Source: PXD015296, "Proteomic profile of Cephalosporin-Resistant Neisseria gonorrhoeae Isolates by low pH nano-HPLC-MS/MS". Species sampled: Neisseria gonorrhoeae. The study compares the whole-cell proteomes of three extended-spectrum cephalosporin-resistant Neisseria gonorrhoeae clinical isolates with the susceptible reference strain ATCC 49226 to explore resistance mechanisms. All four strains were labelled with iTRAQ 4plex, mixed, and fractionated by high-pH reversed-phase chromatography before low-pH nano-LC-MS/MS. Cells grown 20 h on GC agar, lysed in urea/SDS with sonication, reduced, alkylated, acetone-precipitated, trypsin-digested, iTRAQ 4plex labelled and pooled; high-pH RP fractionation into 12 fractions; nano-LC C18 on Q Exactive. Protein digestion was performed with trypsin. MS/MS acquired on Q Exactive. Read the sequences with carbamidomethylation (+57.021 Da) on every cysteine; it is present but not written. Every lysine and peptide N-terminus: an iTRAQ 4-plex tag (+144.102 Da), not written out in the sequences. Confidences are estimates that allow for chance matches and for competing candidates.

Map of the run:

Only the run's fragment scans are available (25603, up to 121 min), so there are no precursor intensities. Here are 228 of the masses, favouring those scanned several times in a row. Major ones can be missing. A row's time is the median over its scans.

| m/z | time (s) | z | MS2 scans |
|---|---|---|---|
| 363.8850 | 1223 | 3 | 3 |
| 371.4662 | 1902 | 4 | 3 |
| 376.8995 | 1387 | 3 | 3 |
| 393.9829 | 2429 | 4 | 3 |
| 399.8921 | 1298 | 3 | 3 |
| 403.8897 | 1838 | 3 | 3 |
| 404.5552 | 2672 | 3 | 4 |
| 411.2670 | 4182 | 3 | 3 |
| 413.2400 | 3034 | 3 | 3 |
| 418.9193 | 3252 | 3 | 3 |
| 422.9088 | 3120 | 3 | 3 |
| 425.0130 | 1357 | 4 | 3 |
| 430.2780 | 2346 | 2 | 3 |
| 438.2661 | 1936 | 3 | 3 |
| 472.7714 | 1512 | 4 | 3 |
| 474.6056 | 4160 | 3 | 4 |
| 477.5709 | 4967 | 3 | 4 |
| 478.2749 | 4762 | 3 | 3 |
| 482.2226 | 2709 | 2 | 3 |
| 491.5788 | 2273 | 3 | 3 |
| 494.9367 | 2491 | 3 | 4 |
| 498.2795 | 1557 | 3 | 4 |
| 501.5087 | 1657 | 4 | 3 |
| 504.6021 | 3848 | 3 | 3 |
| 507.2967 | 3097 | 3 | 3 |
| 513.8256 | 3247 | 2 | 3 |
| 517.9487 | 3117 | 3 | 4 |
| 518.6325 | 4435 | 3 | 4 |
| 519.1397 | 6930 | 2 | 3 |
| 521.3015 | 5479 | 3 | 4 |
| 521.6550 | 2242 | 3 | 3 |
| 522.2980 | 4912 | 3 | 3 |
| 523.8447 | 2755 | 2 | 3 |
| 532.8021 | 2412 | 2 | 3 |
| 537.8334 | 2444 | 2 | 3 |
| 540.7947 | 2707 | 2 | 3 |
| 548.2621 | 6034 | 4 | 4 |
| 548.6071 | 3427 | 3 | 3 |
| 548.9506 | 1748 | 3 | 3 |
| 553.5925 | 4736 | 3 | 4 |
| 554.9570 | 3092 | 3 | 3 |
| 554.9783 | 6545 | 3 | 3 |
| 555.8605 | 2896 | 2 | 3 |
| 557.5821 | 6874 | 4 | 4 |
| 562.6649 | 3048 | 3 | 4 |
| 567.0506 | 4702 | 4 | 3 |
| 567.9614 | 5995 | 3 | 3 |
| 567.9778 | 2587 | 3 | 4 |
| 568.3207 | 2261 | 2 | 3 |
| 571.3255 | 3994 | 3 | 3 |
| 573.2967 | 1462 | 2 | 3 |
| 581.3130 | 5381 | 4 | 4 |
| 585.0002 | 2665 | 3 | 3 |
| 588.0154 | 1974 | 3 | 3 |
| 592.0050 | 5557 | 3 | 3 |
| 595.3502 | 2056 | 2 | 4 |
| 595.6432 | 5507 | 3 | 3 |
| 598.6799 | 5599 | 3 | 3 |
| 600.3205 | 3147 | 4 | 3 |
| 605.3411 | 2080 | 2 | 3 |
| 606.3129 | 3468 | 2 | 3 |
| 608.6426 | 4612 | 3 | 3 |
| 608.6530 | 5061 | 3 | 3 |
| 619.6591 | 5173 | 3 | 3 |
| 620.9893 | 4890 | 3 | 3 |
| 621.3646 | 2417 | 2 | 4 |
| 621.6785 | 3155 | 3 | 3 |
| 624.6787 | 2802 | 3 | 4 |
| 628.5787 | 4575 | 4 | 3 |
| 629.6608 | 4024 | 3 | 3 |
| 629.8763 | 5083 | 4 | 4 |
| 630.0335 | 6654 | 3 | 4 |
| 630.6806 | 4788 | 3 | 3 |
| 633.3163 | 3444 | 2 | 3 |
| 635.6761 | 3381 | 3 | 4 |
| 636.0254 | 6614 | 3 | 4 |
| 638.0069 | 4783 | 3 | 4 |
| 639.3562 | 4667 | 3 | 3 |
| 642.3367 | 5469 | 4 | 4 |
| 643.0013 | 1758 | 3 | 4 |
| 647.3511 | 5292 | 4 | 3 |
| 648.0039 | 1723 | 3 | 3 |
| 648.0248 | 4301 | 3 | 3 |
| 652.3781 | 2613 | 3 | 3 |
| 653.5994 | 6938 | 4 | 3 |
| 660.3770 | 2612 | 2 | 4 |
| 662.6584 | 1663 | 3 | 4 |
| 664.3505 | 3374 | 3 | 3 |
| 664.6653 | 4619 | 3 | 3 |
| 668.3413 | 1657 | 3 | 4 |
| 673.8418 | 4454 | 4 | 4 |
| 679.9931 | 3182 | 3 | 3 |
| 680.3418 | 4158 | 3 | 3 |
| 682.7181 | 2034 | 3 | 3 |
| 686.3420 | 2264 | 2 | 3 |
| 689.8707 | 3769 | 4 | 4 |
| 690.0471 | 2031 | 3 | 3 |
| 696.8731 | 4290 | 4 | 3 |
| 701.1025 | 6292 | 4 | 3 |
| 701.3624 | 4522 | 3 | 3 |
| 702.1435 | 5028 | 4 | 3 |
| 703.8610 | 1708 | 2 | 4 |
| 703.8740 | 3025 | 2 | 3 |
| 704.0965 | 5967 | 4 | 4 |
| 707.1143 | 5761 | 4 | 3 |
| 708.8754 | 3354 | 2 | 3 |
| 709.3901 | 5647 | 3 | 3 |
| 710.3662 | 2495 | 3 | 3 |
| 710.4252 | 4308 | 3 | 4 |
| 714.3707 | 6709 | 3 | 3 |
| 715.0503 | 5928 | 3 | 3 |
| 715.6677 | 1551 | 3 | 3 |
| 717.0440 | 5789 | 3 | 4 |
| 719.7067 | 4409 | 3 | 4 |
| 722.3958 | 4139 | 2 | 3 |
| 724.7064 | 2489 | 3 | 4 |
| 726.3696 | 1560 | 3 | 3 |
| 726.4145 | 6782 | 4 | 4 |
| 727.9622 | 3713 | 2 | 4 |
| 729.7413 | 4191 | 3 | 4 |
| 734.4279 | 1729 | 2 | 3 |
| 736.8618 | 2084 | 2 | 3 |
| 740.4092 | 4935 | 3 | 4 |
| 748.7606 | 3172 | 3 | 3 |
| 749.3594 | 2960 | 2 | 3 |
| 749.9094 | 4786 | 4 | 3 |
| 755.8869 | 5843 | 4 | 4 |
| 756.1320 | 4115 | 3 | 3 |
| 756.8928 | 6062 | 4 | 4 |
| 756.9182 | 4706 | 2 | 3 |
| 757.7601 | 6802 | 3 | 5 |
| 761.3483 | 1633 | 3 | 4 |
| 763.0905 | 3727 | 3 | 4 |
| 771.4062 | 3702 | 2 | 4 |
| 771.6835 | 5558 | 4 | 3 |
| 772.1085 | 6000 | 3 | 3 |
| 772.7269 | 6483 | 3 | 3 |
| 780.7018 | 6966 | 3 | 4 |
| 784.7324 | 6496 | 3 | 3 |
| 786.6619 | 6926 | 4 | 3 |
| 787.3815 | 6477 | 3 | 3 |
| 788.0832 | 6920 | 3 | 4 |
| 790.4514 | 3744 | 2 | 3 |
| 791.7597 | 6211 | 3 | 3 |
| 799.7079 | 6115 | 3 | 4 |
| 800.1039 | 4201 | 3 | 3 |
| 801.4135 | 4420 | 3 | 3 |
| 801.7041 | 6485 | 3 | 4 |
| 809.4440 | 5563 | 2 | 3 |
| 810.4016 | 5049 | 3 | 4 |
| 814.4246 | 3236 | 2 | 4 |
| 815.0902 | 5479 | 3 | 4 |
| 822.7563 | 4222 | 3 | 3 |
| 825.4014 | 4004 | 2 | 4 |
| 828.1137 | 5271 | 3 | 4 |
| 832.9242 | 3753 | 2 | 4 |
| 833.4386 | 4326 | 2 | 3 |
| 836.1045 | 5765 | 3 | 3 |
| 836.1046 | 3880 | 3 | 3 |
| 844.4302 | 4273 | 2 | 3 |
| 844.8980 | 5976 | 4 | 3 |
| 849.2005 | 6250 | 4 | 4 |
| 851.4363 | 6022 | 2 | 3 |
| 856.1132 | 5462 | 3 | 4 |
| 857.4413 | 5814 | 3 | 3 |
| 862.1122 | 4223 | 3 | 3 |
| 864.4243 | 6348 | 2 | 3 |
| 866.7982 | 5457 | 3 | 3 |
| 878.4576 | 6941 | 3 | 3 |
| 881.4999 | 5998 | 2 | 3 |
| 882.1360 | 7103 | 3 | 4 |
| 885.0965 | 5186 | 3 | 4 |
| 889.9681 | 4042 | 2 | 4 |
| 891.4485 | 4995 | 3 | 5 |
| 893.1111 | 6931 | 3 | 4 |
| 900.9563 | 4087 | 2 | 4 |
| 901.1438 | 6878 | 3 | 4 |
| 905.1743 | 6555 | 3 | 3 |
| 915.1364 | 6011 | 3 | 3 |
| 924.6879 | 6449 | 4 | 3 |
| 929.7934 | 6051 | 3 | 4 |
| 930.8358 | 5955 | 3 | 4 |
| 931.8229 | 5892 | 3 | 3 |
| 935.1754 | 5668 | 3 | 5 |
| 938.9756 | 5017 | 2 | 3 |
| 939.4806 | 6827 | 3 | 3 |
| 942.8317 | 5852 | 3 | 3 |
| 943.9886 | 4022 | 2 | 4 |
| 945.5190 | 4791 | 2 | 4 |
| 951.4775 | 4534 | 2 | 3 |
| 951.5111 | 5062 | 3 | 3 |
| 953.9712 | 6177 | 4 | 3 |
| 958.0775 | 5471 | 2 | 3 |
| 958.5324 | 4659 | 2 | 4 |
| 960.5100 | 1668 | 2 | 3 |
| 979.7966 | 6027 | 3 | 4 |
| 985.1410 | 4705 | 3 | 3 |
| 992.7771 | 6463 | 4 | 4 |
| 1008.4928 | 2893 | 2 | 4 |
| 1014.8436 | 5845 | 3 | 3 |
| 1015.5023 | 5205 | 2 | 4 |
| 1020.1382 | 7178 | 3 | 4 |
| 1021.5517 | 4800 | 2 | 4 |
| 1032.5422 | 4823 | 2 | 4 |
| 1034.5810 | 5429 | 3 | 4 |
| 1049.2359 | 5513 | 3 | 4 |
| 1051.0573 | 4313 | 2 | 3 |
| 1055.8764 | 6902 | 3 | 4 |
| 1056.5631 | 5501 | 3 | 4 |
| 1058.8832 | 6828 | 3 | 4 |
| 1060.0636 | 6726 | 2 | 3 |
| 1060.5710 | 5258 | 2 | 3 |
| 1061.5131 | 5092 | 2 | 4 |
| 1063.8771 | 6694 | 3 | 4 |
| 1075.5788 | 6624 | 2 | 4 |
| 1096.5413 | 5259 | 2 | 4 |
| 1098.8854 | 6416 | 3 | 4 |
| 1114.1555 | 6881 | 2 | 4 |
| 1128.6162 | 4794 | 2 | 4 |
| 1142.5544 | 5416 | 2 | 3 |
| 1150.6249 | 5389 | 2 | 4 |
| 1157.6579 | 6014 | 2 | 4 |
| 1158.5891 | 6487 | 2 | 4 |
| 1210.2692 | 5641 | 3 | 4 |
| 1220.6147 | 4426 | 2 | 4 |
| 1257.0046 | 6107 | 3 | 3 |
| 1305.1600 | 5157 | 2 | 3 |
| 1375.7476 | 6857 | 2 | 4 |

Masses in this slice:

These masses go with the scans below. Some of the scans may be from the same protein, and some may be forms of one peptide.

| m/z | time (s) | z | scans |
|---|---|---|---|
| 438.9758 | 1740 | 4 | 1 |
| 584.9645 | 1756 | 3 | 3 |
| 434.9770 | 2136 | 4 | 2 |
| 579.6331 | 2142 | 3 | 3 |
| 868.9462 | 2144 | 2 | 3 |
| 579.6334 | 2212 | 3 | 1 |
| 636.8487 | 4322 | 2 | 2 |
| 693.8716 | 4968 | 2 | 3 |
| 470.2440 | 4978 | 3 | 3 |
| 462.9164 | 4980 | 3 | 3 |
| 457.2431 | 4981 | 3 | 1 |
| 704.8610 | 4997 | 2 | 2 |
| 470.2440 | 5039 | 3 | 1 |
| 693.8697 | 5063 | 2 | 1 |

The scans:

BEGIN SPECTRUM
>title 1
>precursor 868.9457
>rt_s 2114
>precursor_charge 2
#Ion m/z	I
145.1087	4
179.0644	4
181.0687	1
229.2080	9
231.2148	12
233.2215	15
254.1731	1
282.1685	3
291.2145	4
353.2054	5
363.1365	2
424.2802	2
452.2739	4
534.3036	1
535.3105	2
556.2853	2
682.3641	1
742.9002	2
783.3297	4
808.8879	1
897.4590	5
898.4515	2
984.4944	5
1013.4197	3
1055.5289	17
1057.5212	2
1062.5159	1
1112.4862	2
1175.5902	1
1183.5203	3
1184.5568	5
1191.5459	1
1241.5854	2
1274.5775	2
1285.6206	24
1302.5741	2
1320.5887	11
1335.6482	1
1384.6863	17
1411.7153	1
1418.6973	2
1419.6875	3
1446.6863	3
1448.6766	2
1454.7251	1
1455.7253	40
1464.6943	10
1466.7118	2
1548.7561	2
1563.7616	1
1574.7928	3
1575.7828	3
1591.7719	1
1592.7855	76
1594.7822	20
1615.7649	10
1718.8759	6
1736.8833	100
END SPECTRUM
Fragment matches: y_1 (291.21); y_4 (556.29); y_7 (897.46); y_8 (984.49); y_9 (1055.53); y_11 (1285.62); y_12 (1384.69); y_13 (1455.73); b_1 (282.17); b_2 (353.21); b_3 (452.27); b_5 (682.36); b_13 (1446.69); b_4-H2O (535.31); a_1 (254.17); a_3 (424.28); parent (1736.88); cleaved tag (145.11)
Best candidate: HAVTEASPMLGGEK + a sodium ion in place of a proton (+21.982 Da) (site open)
Probability: 90%

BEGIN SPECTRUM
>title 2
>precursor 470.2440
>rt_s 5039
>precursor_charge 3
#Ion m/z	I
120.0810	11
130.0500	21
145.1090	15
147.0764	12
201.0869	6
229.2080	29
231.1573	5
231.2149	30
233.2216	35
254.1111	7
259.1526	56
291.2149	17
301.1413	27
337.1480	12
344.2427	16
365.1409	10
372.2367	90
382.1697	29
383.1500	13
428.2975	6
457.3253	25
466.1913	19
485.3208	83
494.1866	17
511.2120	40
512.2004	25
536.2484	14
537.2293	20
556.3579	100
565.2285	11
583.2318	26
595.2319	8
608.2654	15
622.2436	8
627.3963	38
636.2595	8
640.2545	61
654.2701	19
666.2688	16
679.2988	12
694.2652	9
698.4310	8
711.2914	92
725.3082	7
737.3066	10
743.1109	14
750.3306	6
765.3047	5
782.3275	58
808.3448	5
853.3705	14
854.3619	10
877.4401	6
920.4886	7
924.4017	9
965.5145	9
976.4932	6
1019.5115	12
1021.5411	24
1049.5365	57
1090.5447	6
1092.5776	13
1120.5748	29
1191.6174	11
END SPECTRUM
Fragment matches: y_1 (147.08); y_6 (640.25); y_7 (711.29); y_8 (782.33); y_9 (853.37); y_10 (924.40); b_1 (259.15); b_2 (372.24); b_3 (485.32); b_4 (556.36); b_5 (627.40); b_6 (698.43); b_8 (920.49); b_9 (1049.54); b_10 (1120.57); b_11 (1191.62); y_1-NH3 (130.05); y_2-NH3 (201.09); y_6-H2O (622.24); y_7-NH3 (694.27); y_8-NH3 (765.30); a_1 (231.16); a_2 (344.24); a_3 (457.33); a_9 (1021.54); a_10 (1092.58); internal AAAE[Cation:Na] (365.14); cleaved tag (145.11)
Best candidate: NLLAAAAEEAAAQ with a sodium ion in place of a proton (+21.982 Da); the site is not settled
Probability: 90%

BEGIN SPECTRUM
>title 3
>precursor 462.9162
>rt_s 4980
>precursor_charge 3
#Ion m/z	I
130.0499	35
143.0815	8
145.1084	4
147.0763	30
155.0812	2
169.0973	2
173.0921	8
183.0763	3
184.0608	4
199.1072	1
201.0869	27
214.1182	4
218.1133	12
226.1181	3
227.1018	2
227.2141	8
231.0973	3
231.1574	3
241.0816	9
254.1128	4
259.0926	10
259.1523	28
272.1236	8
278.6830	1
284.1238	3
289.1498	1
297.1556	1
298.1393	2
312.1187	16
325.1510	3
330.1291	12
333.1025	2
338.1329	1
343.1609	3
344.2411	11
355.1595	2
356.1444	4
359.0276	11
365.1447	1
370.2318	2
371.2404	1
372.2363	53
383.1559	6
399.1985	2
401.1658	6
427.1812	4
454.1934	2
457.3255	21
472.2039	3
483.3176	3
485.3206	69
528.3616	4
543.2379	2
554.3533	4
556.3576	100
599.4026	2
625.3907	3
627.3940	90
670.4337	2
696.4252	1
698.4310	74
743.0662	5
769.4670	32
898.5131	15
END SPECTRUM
Against scan 2, the neutral mass is about 21.98 Da lighter. Shared peaks include that scan's b_1, b_2, b_3, b_4, b_5, b_6 and y_1. Shifted by that mass: scan 2's b_8 to 898.51.
Fragment matches: y_1 (147.08); y_2 (218.11); y_3 (289.15); b_1 (259.15); b_2 (372.24); b_3 (485.32); b_4 (556.36); b_5 (627.39); b_6 (698.43); b_7 (769.47); b_8 (898.51); y_1-NH3 (130.05); y_2-NH3 (201.09); y_3-NH3 (272.12); y_4-NH3 (343.16); y_5-NH3 (472.20); a_1 (231.16); a_2 (344.24); a_3 (457.33); a_4 (528.36); a_5 (599.40); a_6 (670.43); internal AA (143.08); internal AAA (214.12); internal EE-CO (231.10); internal EE-H2O (241.08); internal EE (259.09); internal AEE-H2O (312.12); internal AEE (330.13); internal AAEE (401.17); cleaved tag (145.11)
Best candidate: NLLAAAAEEAAAQ
Probability: 99%

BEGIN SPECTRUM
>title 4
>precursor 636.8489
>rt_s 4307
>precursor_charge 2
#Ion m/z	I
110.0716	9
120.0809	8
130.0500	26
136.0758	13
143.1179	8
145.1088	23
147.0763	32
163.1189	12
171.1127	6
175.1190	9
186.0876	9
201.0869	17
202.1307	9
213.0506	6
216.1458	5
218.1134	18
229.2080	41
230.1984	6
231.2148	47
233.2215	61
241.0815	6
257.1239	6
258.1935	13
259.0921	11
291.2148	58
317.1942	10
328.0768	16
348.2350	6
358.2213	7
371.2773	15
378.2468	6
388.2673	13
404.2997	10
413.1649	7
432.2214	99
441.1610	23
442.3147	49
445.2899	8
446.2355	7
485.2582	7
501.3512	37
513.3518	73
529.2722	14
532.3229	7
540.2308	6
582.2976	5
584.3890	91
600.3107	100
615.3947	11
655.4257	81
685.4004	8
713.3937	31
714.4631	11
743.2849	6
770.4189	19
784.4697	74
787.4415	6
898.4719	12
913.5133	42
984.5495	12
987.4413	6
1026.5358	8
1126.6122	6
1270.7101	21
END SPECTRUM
Relative to scan 3, this peptide measures about 114.04 Da lighter. The peaks in common include scan 3's y_1 and y_2. Shifted by that mass: scan 3's b_2 to 258.19 (b_1 here), b_3 to 371.28 (b_2 here), b_4 to 442.31 (b_3 here), b_5 to 513.35 (b_4 here), b_6 to 584.39 (b_5 here).
Fragment matches: y_1 (147.08); y_2 (218.11); b_1 (258.19); b_2 (371.28); b_3 (442.31); b_4 (513.35); b_5 (584.39); b_6 (655.43); b_7 (784.47); b_8 (913.51); b_9 (984.55); y_1-NH3 (130.05); y_2-NH3 (201.09); a_1 (230.20); cleaved tag (145.11)
Best candidate: LLAAAAEEAAAQ
Probability: 99%

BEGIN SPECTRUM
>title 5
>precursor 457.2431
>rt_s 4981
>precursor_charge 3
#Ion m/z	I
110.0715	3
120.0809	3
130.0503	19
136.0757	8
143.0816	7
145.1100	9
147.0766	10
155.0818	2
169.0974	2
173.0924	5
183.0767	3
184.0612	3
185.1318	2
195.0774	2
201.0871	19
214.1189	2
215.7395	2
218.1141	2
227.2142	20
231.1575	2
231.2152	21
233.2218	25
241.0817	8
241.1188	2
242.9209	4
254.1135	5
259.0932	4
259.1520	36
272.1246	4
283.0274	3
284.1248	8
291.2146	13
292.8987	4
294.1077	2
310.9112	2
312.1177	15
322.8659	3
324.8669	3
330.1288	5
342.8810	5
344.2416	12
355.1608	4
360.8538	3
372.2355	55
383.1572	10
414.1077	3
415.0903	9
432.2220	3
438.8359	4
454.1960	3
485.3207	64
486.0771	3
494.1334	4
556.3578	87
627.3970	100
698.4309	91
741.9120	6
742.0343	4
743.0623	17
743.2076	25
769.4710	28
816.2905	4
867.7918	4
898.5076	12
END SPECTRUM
Fragment matches: -
Best candidate: no reliable match

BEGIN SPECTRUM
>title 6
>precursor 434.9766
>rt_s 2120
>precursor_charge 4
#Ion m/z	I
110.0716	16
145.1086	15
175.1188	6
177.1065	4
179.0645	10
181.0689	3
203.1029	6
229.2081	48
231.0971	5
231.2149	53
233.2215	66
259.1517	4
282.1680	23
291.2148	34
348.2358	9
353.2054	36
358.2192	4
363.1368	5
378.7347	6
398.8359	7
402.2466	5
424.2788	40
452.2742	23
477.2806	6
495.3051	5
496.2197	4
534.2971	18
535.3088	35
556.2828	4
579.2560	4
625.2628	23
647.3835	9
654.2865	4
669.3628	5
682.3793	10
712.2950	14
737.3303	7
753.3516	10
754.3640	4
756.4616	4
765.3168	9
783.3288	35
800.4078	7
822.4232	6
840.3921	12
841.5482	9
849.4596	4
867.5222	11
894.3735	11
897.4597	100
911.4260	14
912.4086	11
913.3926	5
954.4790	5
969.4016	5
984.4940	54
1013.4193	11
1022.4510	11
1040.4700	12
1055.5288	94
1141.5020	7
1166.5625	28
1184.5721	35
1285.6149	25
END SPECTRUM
The same neutral mass as scan 1, in a different charge state and at about the same time. Recurring here: that scan's b_2, b_3, y_1, y_4, y_7, y_8, y_9 and y_11.
Fragment matches: y_1 (291.21); y_4 (556.28); y_5 (669.36); y_6 (800.41); y_7 (897.46); y_8 (984.49); y_9 (1055.53); y_10 (1184.57); y_11 (1285.61); b_1 (282.17); b_2 (353.21); b_2(2+) (177.11); b_3 (452.27); y_10-H2O (1166.56); b_4-H2O (535.31); b_7-H2O (822.42); a_3 (424.28); internal TE-CO (203.10); internal TE (231.10); imm(H) (110.07); cleaved tag (145.11)
Best candidate: HAVTEASPMLGGEK, carrying a sodium ion in place of a proton (+21.982 Da) at an undetermined site
Probability: 90%

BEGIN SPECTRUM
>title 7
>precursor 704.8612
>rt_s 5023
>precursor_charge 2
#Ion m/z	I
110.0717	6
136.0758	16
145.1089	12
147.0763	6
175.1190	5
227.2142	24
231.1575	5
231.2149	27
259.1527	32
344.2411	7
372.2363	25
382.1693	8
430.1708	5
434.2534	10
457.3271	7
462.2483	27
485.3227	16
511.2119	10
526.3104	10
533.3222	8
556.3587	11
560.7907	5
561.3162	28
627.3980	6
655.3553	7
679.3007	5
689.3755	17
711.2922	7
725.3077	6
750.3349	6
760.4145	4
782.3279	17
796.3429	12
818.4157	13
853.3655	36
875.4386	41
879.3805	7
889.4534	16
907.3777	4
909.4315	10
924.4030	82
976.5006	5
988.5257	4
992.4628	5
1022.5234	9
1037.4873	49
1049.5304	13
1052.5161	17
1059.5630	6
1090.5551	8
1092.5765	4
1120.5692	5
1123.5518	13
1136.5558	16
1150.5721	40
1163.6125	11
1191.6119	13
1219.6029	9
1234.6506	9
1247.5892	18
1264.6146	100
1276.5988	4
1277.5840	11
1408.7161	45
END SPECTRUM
The same neutral mass as scan 2, in a different charge state and at about the same time. A modification may sit on another residue here, which would move the fragments between the two sites. Shared peaks include scan 2's b_9, b_10, b_11, y_1, y_7, y_8, y_9 and y_10.
Fragment matches: y_1 (147.08); y_5 (511.21); y_7 (711.29); y_8 (782.33); y_9 (853.37); y_10 (924.40); y_11 (1037.49); y_12 (1150.57); b_1 (259.15); b_2 (372.24); b_3 (485.32); b_4 (556.36); b_5 (627.40); b_9 (1049.53); b_10 (1120.57); b_11 (1191.61); y_10-NH3 (907.38); a_1 (231.16); a_2 (344.24); a_3 (457.33); a_10 (1092.58); a_11 (1163.61); parent (1408.72); cleaved tag (145.11)
Best candidate: NLLAAAAEEAAAQ + a sodium ion in place of a proton (+21.982 Da) (site open)
Probability: 90%

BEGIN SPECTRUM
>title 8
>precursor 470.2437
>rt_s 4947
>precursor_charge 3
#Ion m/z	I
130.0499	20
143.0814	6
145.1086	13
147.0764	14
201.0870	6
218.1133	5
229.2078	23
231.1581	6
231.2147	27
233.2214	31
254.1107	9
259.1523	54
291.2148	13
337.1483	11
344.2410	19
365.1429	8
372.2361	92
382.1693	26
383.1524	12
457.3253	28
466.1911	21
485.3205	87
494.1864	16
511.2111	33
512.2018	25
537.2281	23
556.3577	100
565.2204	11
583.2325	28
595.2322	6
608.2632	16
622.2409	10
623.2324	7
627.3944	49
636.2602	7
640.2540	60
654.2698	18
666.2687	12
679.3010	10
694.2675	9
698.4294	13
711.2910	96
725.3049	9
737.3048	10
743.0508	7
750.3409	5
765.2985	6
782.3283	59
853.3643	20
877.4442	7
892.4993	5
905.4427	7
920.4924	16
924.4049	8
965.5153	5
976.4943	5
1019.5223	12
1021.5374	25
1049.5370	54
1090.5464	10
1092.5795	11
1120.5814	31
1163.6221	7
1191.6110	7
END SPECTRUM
Same precursor as scan 2, but 2 min earlier. A modification may sit on another residue here, which would move the fragments between the two sites. Recurring here: scan 2's b_10, b_11, y_1, y_6, y_7, y_8, y_9 and y_10.
Fragment matches: y_1 (147.08); y_2 (218.11); y_5 (511.21); y_6 (640.25); y_7 (711.29); y_8 (782.33); y_9 (853.36); y_10 (924.40); b_1 (259.15); b_2 (372.24); b_3 (485.32); b_4 (556.36); b_5 (627.39); b_6 (698.43); b_9 (1049.54); b_10 (1120.58); b_11 (1191.61); y_1-NH3 (130.05); y_2-NH3 (201.09); y_5-NH3 (494.19); y_6-H2O (622.24); y_6-NH3 (623.23); y_7-NH3 (694.27); y_8-NH3 (765.30); a_1 (231.16); a_2 (344.24); a_3 (457.33); a_9 (1021.54); a_10 (1092.58); a_11 (1163.62); internal AA (143.08); internal E[Cation:Na]AAA (365.14); cleaved tag (145.11)
Best candidate: NLLAAAAEEAAAQ and a sodium ion in place of a proton (+21.982 Da), position not fixed by the fragments
Probability: 90%

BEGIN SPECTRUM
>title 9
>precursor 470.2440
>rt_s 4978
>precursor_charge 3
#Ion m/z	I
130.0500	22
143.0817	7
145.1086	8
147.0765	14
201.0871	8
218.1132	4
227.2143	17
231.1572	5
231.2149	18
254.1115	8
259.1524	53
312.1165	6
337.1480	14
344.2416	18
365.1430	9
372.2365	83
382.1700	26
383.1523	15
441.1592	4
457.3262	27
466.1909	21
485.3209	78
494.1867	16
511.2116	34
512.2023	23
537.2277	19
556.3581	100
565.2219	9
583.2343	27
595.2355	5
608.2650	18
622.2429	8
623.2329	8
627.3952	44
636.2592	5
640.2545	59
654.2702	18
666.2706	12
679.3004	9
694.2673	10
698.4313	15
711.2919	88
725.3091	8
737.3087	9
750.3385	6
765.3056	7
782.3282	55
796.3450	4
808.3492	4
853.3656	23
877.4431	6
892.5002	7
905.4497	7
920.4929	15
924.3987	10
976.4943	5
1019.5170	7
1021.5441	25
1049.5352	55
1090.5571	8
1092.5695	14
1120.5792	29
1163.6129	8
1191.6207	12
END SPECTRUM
Same precursor as scan 2. A modification may sit on another residue here, which would move the fragments between the two sites. Recurring here: scan 2's b_10, b_11, y_1, y_6, y_7, y_8, y_9 and y_10.
Fragment matches: y_1 (147.08); y_2 (218.11); y_5 (511.21); y_6 (640.25); y_7 (711.29); y_8 (782.33); y_9 (853.37); y_10 (924.40); b_1 (259.15); b_2 (372.24); b_3 (485.32); b_4 (556.36); b_5 (627.40); b_6 (698.43); b_9 (1049.54); b_10 (1120.58); b_11 (1191.62); y_1-NH3 (130.05); y_2-NH3 (201.09); y_5-NH3 (494.19); y_6-H2O (622.24); y_6-NH3 (623.23); y_7-NH3 (694.27); y_8-NH3 (765.31); a_1 (231.16); a_2 (344.24); a_3 (457.33); a_9 (1021.54); a_11 (1163.61); internal AA (143.08); internal E[Cation:Na]AAA (365.14); cleaved tag (145.11)
Best candidate: NLLAAAAEEAAAQ with a sodium ion in place of a proton (+21.982 Da); the site is not settled
Probability: 90%

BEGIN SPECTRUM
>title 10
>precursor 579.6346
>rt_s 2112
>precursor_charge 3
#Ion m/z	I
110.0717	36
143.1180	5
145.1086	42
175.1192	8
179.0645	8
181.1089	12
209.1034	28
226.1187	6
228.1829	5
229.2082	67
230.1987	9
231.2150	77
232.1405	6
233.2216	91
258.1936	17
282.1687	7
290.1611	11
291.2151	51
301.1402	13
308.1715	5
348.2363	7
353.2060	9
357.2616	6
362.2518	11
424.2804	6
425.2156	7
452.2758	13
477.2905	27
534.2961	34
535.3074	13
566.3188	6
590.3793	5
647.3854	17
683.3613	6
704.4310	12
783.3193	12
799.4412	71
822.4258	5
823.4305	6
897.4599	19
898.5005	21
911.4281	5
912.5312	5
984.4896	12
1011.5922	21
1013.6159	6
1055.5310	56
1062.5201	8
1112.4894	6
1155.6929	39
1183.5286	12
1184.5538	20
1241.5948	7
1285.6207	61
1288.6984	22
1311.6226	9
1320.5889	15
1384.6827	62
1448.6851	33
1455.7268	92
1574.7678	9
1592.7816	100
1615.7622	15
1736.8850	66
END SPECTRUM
The same neutral mass and time as scan 1, whose b_2, b_3, y_7, y_8, y_9, y_11, y_12 and y_13 recur. So this is probably the same peptide, though this scan can't settle it alone.
Fragment matches: -
Best candidate: unknown

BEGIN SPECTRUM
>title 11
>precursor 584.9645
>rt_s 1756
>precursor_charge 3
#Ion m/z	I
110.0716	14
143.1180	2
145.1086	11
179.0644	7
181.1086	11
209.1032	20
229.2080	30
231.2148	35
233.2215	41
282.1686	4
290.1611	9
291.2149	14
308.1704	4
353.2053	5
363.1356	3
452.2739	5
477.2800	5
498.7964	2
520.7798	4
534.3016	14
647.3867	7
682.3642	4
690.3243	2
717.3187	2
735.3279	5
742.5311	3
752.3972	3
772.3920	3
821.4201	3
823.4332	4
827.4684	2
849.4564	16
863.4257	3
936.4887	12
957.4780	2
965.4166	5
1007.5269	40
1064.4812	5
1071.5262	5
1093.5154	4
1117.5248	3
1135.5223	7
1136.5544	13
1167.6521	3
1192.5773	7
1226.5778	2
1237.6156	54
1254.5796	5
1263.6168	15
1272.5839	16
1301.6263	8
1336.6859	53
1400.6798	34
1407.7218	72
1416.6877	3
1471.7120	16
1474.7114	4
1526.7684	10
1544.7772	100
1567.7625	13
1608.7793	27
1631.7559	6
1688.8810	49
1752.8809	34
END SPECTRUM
Fragment matches: -
Best candidate: no reliable match

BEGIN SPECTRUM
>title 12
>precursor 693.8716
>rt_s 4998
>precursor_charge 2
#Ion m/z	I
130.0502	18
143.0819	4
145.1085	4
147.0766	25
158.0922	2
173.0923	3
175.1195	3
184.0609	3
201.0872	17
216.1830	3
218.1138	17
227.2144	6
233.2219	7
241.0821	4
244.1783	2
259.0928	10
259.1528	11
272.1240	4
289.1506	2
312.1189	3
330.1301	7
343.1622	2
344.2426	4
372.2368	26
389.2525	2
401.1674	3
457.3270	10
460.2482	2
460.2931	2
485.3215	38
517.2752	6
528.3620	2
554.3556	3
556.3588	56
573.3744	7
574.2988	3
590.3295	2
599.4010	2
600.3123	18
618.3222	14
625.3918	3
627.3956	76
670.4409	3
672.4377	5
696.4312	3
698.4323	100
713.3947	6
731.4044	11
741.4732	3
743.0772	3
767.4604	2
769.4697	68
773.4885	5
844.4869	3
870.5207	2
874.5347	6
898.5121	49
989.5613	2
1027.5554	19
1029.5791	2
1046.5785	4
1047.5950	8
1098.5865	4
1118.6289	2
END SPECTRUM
Same neutral mass as scan 3, at another charge and at about the same time. The peaks in common include scan 3's b_4, b_5, b_6, b_7, b_8, y_1, y_2 and y_3.
Fragment matches: y_1 (147.08); y_2 (218.11); y_3 (289.15); b_1 (259.15); b_2 (372.24); b_3 (485.32); b_4 (556.36); b_5 (627.40); b_6 (698.43); b_7 (769.47); b_8 (898.51); b_9 (1027.56); b_10 (1098.59); y_1-NH3 (130.05); y_2-NH3 (201.09); y_3-NH3 (272.12); y_4-NH3 (343.16); a_2 (344.24); a_3 (457.33); a_4 (528.36); a_5 (599.40); a_6 (670.44); a_7 (741.47); a_8 (870.52); internal AA (143.08); internal EE-H2O (241.08); internal EE (259.09); internal AEE-H2O (312.12); internal AEE (330.13); internal AAEE (401.17); cleaved tag (145.11)
Best candidate: NLLAAAAEEAAAQ
Probability: 99%
Probable co-eluting peptide: VSEGTLLNAGDTTVLATIR/3 at m/z 692.39, with y_1 (175.12); y_3 (389.25); b_4 (517.28); y_5 (573.37); b_5 (618.32); y_6 (672.44); b_6 (731.40); y_7 (773.49); b_7 (844.49); y_8 (874.53); y_9 (989.56); y_10 (1046.58)

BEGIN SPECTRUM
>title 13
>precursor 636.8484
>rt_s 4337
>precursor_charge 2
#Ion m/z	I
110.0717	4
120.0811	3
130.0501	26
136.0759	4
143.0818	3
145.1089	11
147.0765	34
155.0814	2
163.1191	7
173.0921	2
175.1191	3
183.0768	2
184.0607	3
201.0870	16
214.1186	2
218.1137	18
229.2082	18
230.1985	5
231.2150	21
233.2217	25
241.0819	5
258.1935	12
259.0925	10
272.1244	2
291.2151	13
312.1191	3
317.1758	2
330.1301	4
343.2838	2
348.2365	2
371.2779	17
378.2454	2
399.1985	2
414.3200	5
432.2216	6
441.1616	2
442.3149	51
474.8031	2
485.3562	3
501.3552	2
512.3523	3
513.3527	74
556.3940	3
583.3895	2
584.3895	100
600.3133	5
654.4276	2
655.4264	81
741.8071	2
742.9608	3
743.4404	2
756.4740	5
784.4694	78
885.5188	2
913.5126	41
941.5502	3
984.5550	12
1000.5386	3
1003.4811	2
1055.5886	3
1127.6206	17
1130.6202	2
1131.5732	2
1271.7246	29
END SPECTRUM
Same precursor as scan 4. The peaks in common include that scan's b_4, b_5, b_6, b_7, b_8, b_9, y_1 and y_2.
Fragment matches: y_1 (147.08); y_2 (218.11); b_1 (258.19); b_2 (371.28); b_3 (442.31); b_4 (513.35); b_5 (584.39); b_6 (655.43); b_7 (784.47); b_8 (913.51); b_9 (984.56); b_10 (1055.59); y_1-NH3 (130.05); y_2-NH3 (201.09); y_3-NH3 (272.12); a_1 (230.20); a_2 (343.28); a_3 (414.32); a_4 (485.36); a_5 (556.39); a_7 (756.47); a_8 (885.52); internal AA (143.08); internal AAA (214.12); internal EE-H2O (241.08); internal EE (259.09); internal AEE-H2O (312.12); internal AEE (330.13); cleaved tag (145.11)
Best candidate: LLAAAAEEAAAQ
Probability: 99%

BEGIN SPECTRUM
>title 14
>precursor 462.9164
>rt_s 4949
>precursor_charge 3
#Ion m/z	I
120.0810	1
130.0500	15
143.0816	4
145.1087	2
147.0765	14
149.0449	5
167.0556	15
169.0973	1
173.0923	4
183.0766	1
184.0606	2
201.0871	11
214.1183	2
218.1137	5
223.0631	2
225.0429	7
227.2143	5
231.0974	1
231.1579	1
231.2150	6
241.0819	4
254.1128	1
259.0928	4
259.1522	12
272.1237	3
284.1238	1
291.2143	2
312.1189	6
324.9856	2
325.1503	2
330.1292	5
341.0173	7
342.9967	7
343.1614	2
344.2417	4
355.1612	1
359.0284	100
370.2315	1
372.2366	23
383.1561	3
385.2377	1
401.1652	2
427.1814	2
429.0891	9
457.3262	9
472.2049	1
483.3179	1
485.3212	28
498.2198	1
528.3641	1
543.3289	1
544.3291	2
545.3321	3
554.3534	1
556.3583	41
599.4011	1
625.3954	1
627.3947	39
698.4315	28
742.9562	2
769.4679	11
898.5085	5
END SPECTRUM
The same precursor as scan 3. The peaks in common include that scan's b_3, b_4, b_5, b_6, b_7, b_8, y_1 and y_2.
Fragment matches: y_1 (147.08); y_2 (218.11); b_1 (259.15); b_2 (372.24); b_3 (485.32); b_4 (556.36); b_5 (627.39); b_6 (698.43); b_7 (769.47); b_8 (898.51); y_1-NH3 (130.05); y_2-NH3 (201.09); y_3-NH3 (272.12); y_4-NH3 (343.16); y_5-NH3 (472.20); a_1 (231.16); a_2 (344.24); a_3 (457.33); a_4 (528.36); a_5 (599.40); internal AA (143.08); internal AAA (214.12); internal EE-CO (231.10); internal EE-H2O (241.08); internal EE (259.09); internal AEE-H2O (312.12); internal AEE (330.13); internal AAEE (401.17); cleaved tag (145.11)
Best candidate: NLLAAAAEEAAAQ
Probability: 99%

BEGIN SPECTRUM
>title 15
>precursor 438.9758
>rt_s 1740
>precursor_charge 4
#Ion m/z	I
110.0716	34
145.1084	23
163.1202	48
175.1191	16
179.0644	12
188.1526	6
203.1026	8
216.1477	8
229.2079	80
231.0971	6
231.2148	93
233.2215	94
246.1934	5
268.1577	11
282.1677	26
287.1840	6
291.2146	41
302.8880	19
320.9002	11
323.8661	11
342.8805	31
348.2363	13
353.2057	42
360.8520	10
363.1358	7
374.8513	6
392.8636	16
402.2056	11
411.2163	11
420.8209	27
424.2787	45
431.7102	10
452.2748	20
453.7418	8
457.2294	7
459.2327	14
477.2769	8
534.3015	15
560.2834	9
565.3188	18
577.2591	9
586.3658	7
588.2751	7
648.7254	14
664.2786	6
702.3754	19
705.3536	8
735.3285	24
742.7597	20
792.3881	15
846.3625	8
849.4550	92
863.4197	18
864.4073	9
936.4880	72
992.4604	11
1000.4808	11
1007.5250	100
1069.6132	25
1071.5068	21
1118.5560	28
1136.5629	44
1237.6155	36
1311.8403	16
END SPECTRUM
Fragment matches: -
Best candidate: none found

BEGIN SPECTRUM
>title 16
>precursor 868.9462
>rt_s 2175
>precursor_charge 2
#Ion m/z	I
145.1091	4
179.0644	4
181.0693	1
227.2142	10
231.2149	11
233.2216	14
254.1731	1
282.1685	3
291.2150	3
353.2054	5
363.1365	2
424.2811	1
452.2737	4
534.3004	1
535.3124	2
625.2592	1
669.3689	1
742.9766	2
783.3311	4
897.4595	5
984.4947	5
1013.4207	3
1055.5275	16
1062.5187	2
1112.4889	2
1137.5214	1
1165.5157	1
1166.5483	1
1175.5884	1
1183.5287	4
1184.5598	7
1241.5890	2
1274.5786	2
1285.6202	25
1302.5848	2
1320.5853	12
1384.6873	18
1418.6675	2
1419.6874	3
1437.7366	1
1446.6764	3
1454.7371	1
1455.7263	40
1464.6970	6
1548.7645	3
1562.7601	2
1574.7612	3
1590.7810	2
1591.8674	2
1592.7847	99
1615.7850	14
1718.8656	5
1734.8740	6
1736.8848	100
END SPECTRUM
The same neutral mass as scan 6, in a different charge state. Shared peaks include that scan's b_2, b_3, y_1, y_5, y_7, y_8, y_9 and y_11.
Fragment matches: y_1 (291.22); y_5 (669.37); y_7 (897.46); y_8 (984.49); y_9 (1055.53); y_11 (1285.62); y_12 (1384.69); y_13 (1455.73); b_1 (282.17); b_2 (353.21); b_3 (452.27); b_13 (1446.68); b_4-H2O (535.31); a_1 (254.17); a_3 (424.28); parent (1736.88); cleaved tag (145.11)
Best candidate: HAVTEASPMLGGEK + a sodium ion in place of a proton (+21.982 Da) (site open)
Probability: 90%

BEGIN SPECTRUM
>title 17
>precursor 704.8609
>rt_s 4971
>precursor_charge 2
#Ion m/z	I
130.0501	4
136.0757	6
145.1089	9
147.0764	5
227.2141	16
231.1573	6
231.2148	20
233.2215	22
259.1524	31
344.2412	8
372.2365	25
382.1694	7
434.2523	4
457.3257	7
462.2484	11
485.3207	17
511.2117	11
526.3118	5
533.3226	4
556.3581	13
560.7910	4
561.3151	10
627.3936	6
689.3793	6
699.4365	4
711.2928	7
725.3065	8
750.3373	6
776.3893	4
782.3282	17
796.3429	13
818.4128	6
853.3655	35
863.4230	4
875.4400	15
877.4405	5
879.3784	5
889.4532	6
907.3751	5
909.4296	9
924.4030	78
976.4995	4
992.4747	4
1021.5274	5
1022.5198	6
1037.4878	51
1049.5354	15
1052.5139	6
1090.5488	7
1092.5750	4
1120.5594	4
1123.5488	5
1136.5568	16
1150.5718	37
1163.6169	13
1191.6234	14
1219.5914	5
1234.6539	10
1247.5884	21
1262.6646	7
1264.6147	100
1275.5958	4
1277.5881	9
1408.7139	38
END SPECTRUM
Same precursor as scan 7. A modification may sit on another residue here, which would move the fragments between the two sites. Recurring here: scan 7's b_9, y_1, y_7, y_8, y_9, y_10, y_11 and y_12.
Fragment matches: y_1 (147.08); y_7 (711.29); y_8 (782.33); y_9 (853.37); y_10 (924.40); y_11 (1037.49); y_12 (1150.57); b_1 (259.15); b_2 (372.24); b_3 (485.32); b_4 (556.36); b_5 (627.39); b_9 (1049.54); y_1-NH3 (130.05); y_10-NH3 (907.38); a_1 (231.16); a_2 (344.24); a_3 (457.33); parent (1408.71); cleaved tag (145.11)
Best candidate: NLLAAAAEEAAAQ with a sodium ion in place of a proton (+21.982 Da); the site is not settled
Probability: 90%

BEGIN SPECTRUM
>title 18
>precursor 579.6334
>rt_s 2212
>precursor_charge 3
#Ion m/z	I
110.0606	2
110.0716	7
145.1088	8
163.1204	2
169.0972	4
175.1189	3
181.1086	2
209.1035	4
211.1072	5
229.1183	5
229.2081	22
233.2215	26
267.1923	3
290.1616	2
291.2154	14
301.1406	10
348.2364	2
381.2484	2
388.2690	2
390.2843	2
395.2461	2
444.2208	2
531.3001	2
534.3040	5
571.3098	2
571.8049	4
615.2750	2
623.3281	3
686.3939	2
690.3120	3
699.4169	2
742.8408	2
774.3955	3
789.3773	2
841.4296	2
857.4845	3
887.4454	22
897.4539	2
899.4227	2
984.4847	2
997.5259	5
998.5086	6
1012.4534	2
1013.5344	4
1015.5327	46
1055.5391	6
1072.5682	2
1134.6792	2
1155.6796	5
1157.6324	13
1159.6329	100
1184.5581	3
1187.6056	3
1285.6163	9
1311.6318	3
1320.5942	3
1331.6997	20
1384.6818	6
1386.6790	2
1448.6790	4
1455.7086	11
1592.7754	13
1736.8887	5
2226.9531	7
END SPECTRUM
Fragment matches: y_1 (291.22); y_7 (897.45); y_8 (984.48); y_9 (1055.54); y_10 (1184.56); y_11 (1285.62); y_12 (1384.68); y_13 (1455.71); imm(H) (110.07); cleaved tag (145.11)
Best candidate: HAVTEASPMLGGEK and a sodium ion in place of a proton (+21.982 Da), position not fixed by the fragments
Probability: 40%
Next best: anything else 60%

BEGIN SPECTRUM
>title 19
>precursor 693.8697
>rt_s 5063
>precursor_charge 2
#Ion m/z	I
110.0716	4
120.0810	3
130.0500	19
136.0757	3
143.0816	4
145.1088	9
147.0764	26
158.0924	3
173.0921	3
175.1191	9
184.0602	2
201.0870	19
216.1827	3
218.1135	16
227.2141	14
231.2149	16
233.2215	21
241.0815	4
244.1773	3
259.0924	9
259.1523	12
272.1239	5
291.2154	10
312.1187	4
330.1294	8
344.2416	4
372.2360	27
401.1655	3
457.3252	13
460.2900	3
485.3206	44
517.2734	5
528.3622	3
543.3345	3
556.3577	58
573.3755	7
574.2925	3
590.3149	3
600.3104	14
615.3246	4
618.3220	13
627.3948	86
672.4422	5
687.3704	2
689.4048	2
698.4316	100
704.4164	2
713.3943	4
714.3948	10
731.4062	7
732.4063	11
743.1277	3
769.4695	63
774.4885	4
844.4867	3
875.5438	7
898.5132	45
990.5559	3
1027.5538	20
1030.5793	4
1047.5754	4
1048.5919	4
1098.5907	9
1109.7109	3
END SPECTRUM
Same neutral mass as scan 3, in a different charge state. Recurring here: scan 3's b_3, b_4, b_5, b_6, b_7, b_8, y_1 and y_2.
Fragment matches: y_1 (147.08); y_2 (218.11); b_1 (259.15); b_2 (372.24); b_3 (485.32); b_4 (556.36); b_5 (627.39); b_6 (698.43); b_7 (769.47); b_8 (898.51); b_9 (1027.55); b_10 (1098.59); y_1-NH3 (130.05); y_2-NH3 (201.09); y_3-NH3 (272.12); a_2 (344.24); a_3 (457.33); a_4 (528.36); internal AA (143.08); internal EE-H2O (241.08); internal EE (259.09); internal AEE-H2O (312.12); internal AEE (330.13); internal AAEE (401.17); cleaved tag (145.11)
Best candidate: NLLAAAAEEAAAQ
Probability: 99%
Probable co-eluting peptide: VSEGTLLNAGDTTVLATIR/3 at m/z 692.39, with y_1 (175.12); y_4 (460.29); b_4 (517.27); y_5 (573.38); b_5 (618.32); y_6 (672.44); b_6 (731.41); b_7 (844.49)

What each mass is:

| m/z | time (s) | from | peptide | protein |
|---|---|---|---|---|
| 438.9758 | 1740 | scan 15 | unlabelled | - |
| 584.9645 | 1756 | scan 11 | unlabelled | - |
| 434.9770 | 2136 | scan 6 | HAVTEASPMLGGEK, carrying a sodium ion in place of a proton (+21.982 Da) at an undetermined site | rpsF |
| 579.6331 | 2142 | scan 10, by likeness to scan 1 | HAVTEASPMLGGEK with a sodium ion in place of a proton (+21.982 Da) (unlocalised) | rpsF |
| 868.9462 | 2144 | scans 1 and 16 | HAVTEASPMLGGEK, carrying a sodium ion in place of a proton (+21.982 Da) at an undetermined site | rpsF |
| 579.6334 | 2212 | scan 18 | HAVTEASPMLGGEK + a sodium ion in place of a proton (+21.982 Da) (site open) (only a guess) | rpsF, if the peptide is right |
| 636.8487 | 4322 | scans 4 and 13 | LLAAAAEEAAAQ | rpsF |
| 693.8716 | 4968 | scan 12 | NLLAAAAEEAAAQ | rpsF |
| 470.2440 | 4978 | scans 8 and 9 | NLLAAAAEEAAAQ with a sodium ion in place of a proton (+21.982 Da); the site is not settled | rpsF |
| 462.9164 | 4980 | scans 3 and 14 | NLLAAAAEEAAAQ | rpsF |
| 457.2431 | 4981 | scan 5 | unlabelled | - |
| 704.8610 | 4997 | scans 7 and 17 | NLLAAAAEEAAAQ with a sodium ion in place of a proton (+21.982 Da); the site is not settled | rpsF |
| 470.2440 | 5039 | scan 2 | NLLAAAAEEAAAQ with a sodium ion in place of a proton (+21.982 Da) (unlocalised) | rpsF |
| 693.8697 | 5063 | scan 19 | NLLAAAAEEAAAQ | rpsF |

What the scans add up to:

- Scans 1, 2, 3, 4, 6, 7, 8, 9, 12, 13, 14, 16, 17 and 19: 3 peptides of Small ribosomal subunit protein bS6 (rpsF, A0AB74EEX9). These scans cover residues 94-107 and 110-122 of its 122 residues. Scan 18 may belong here too.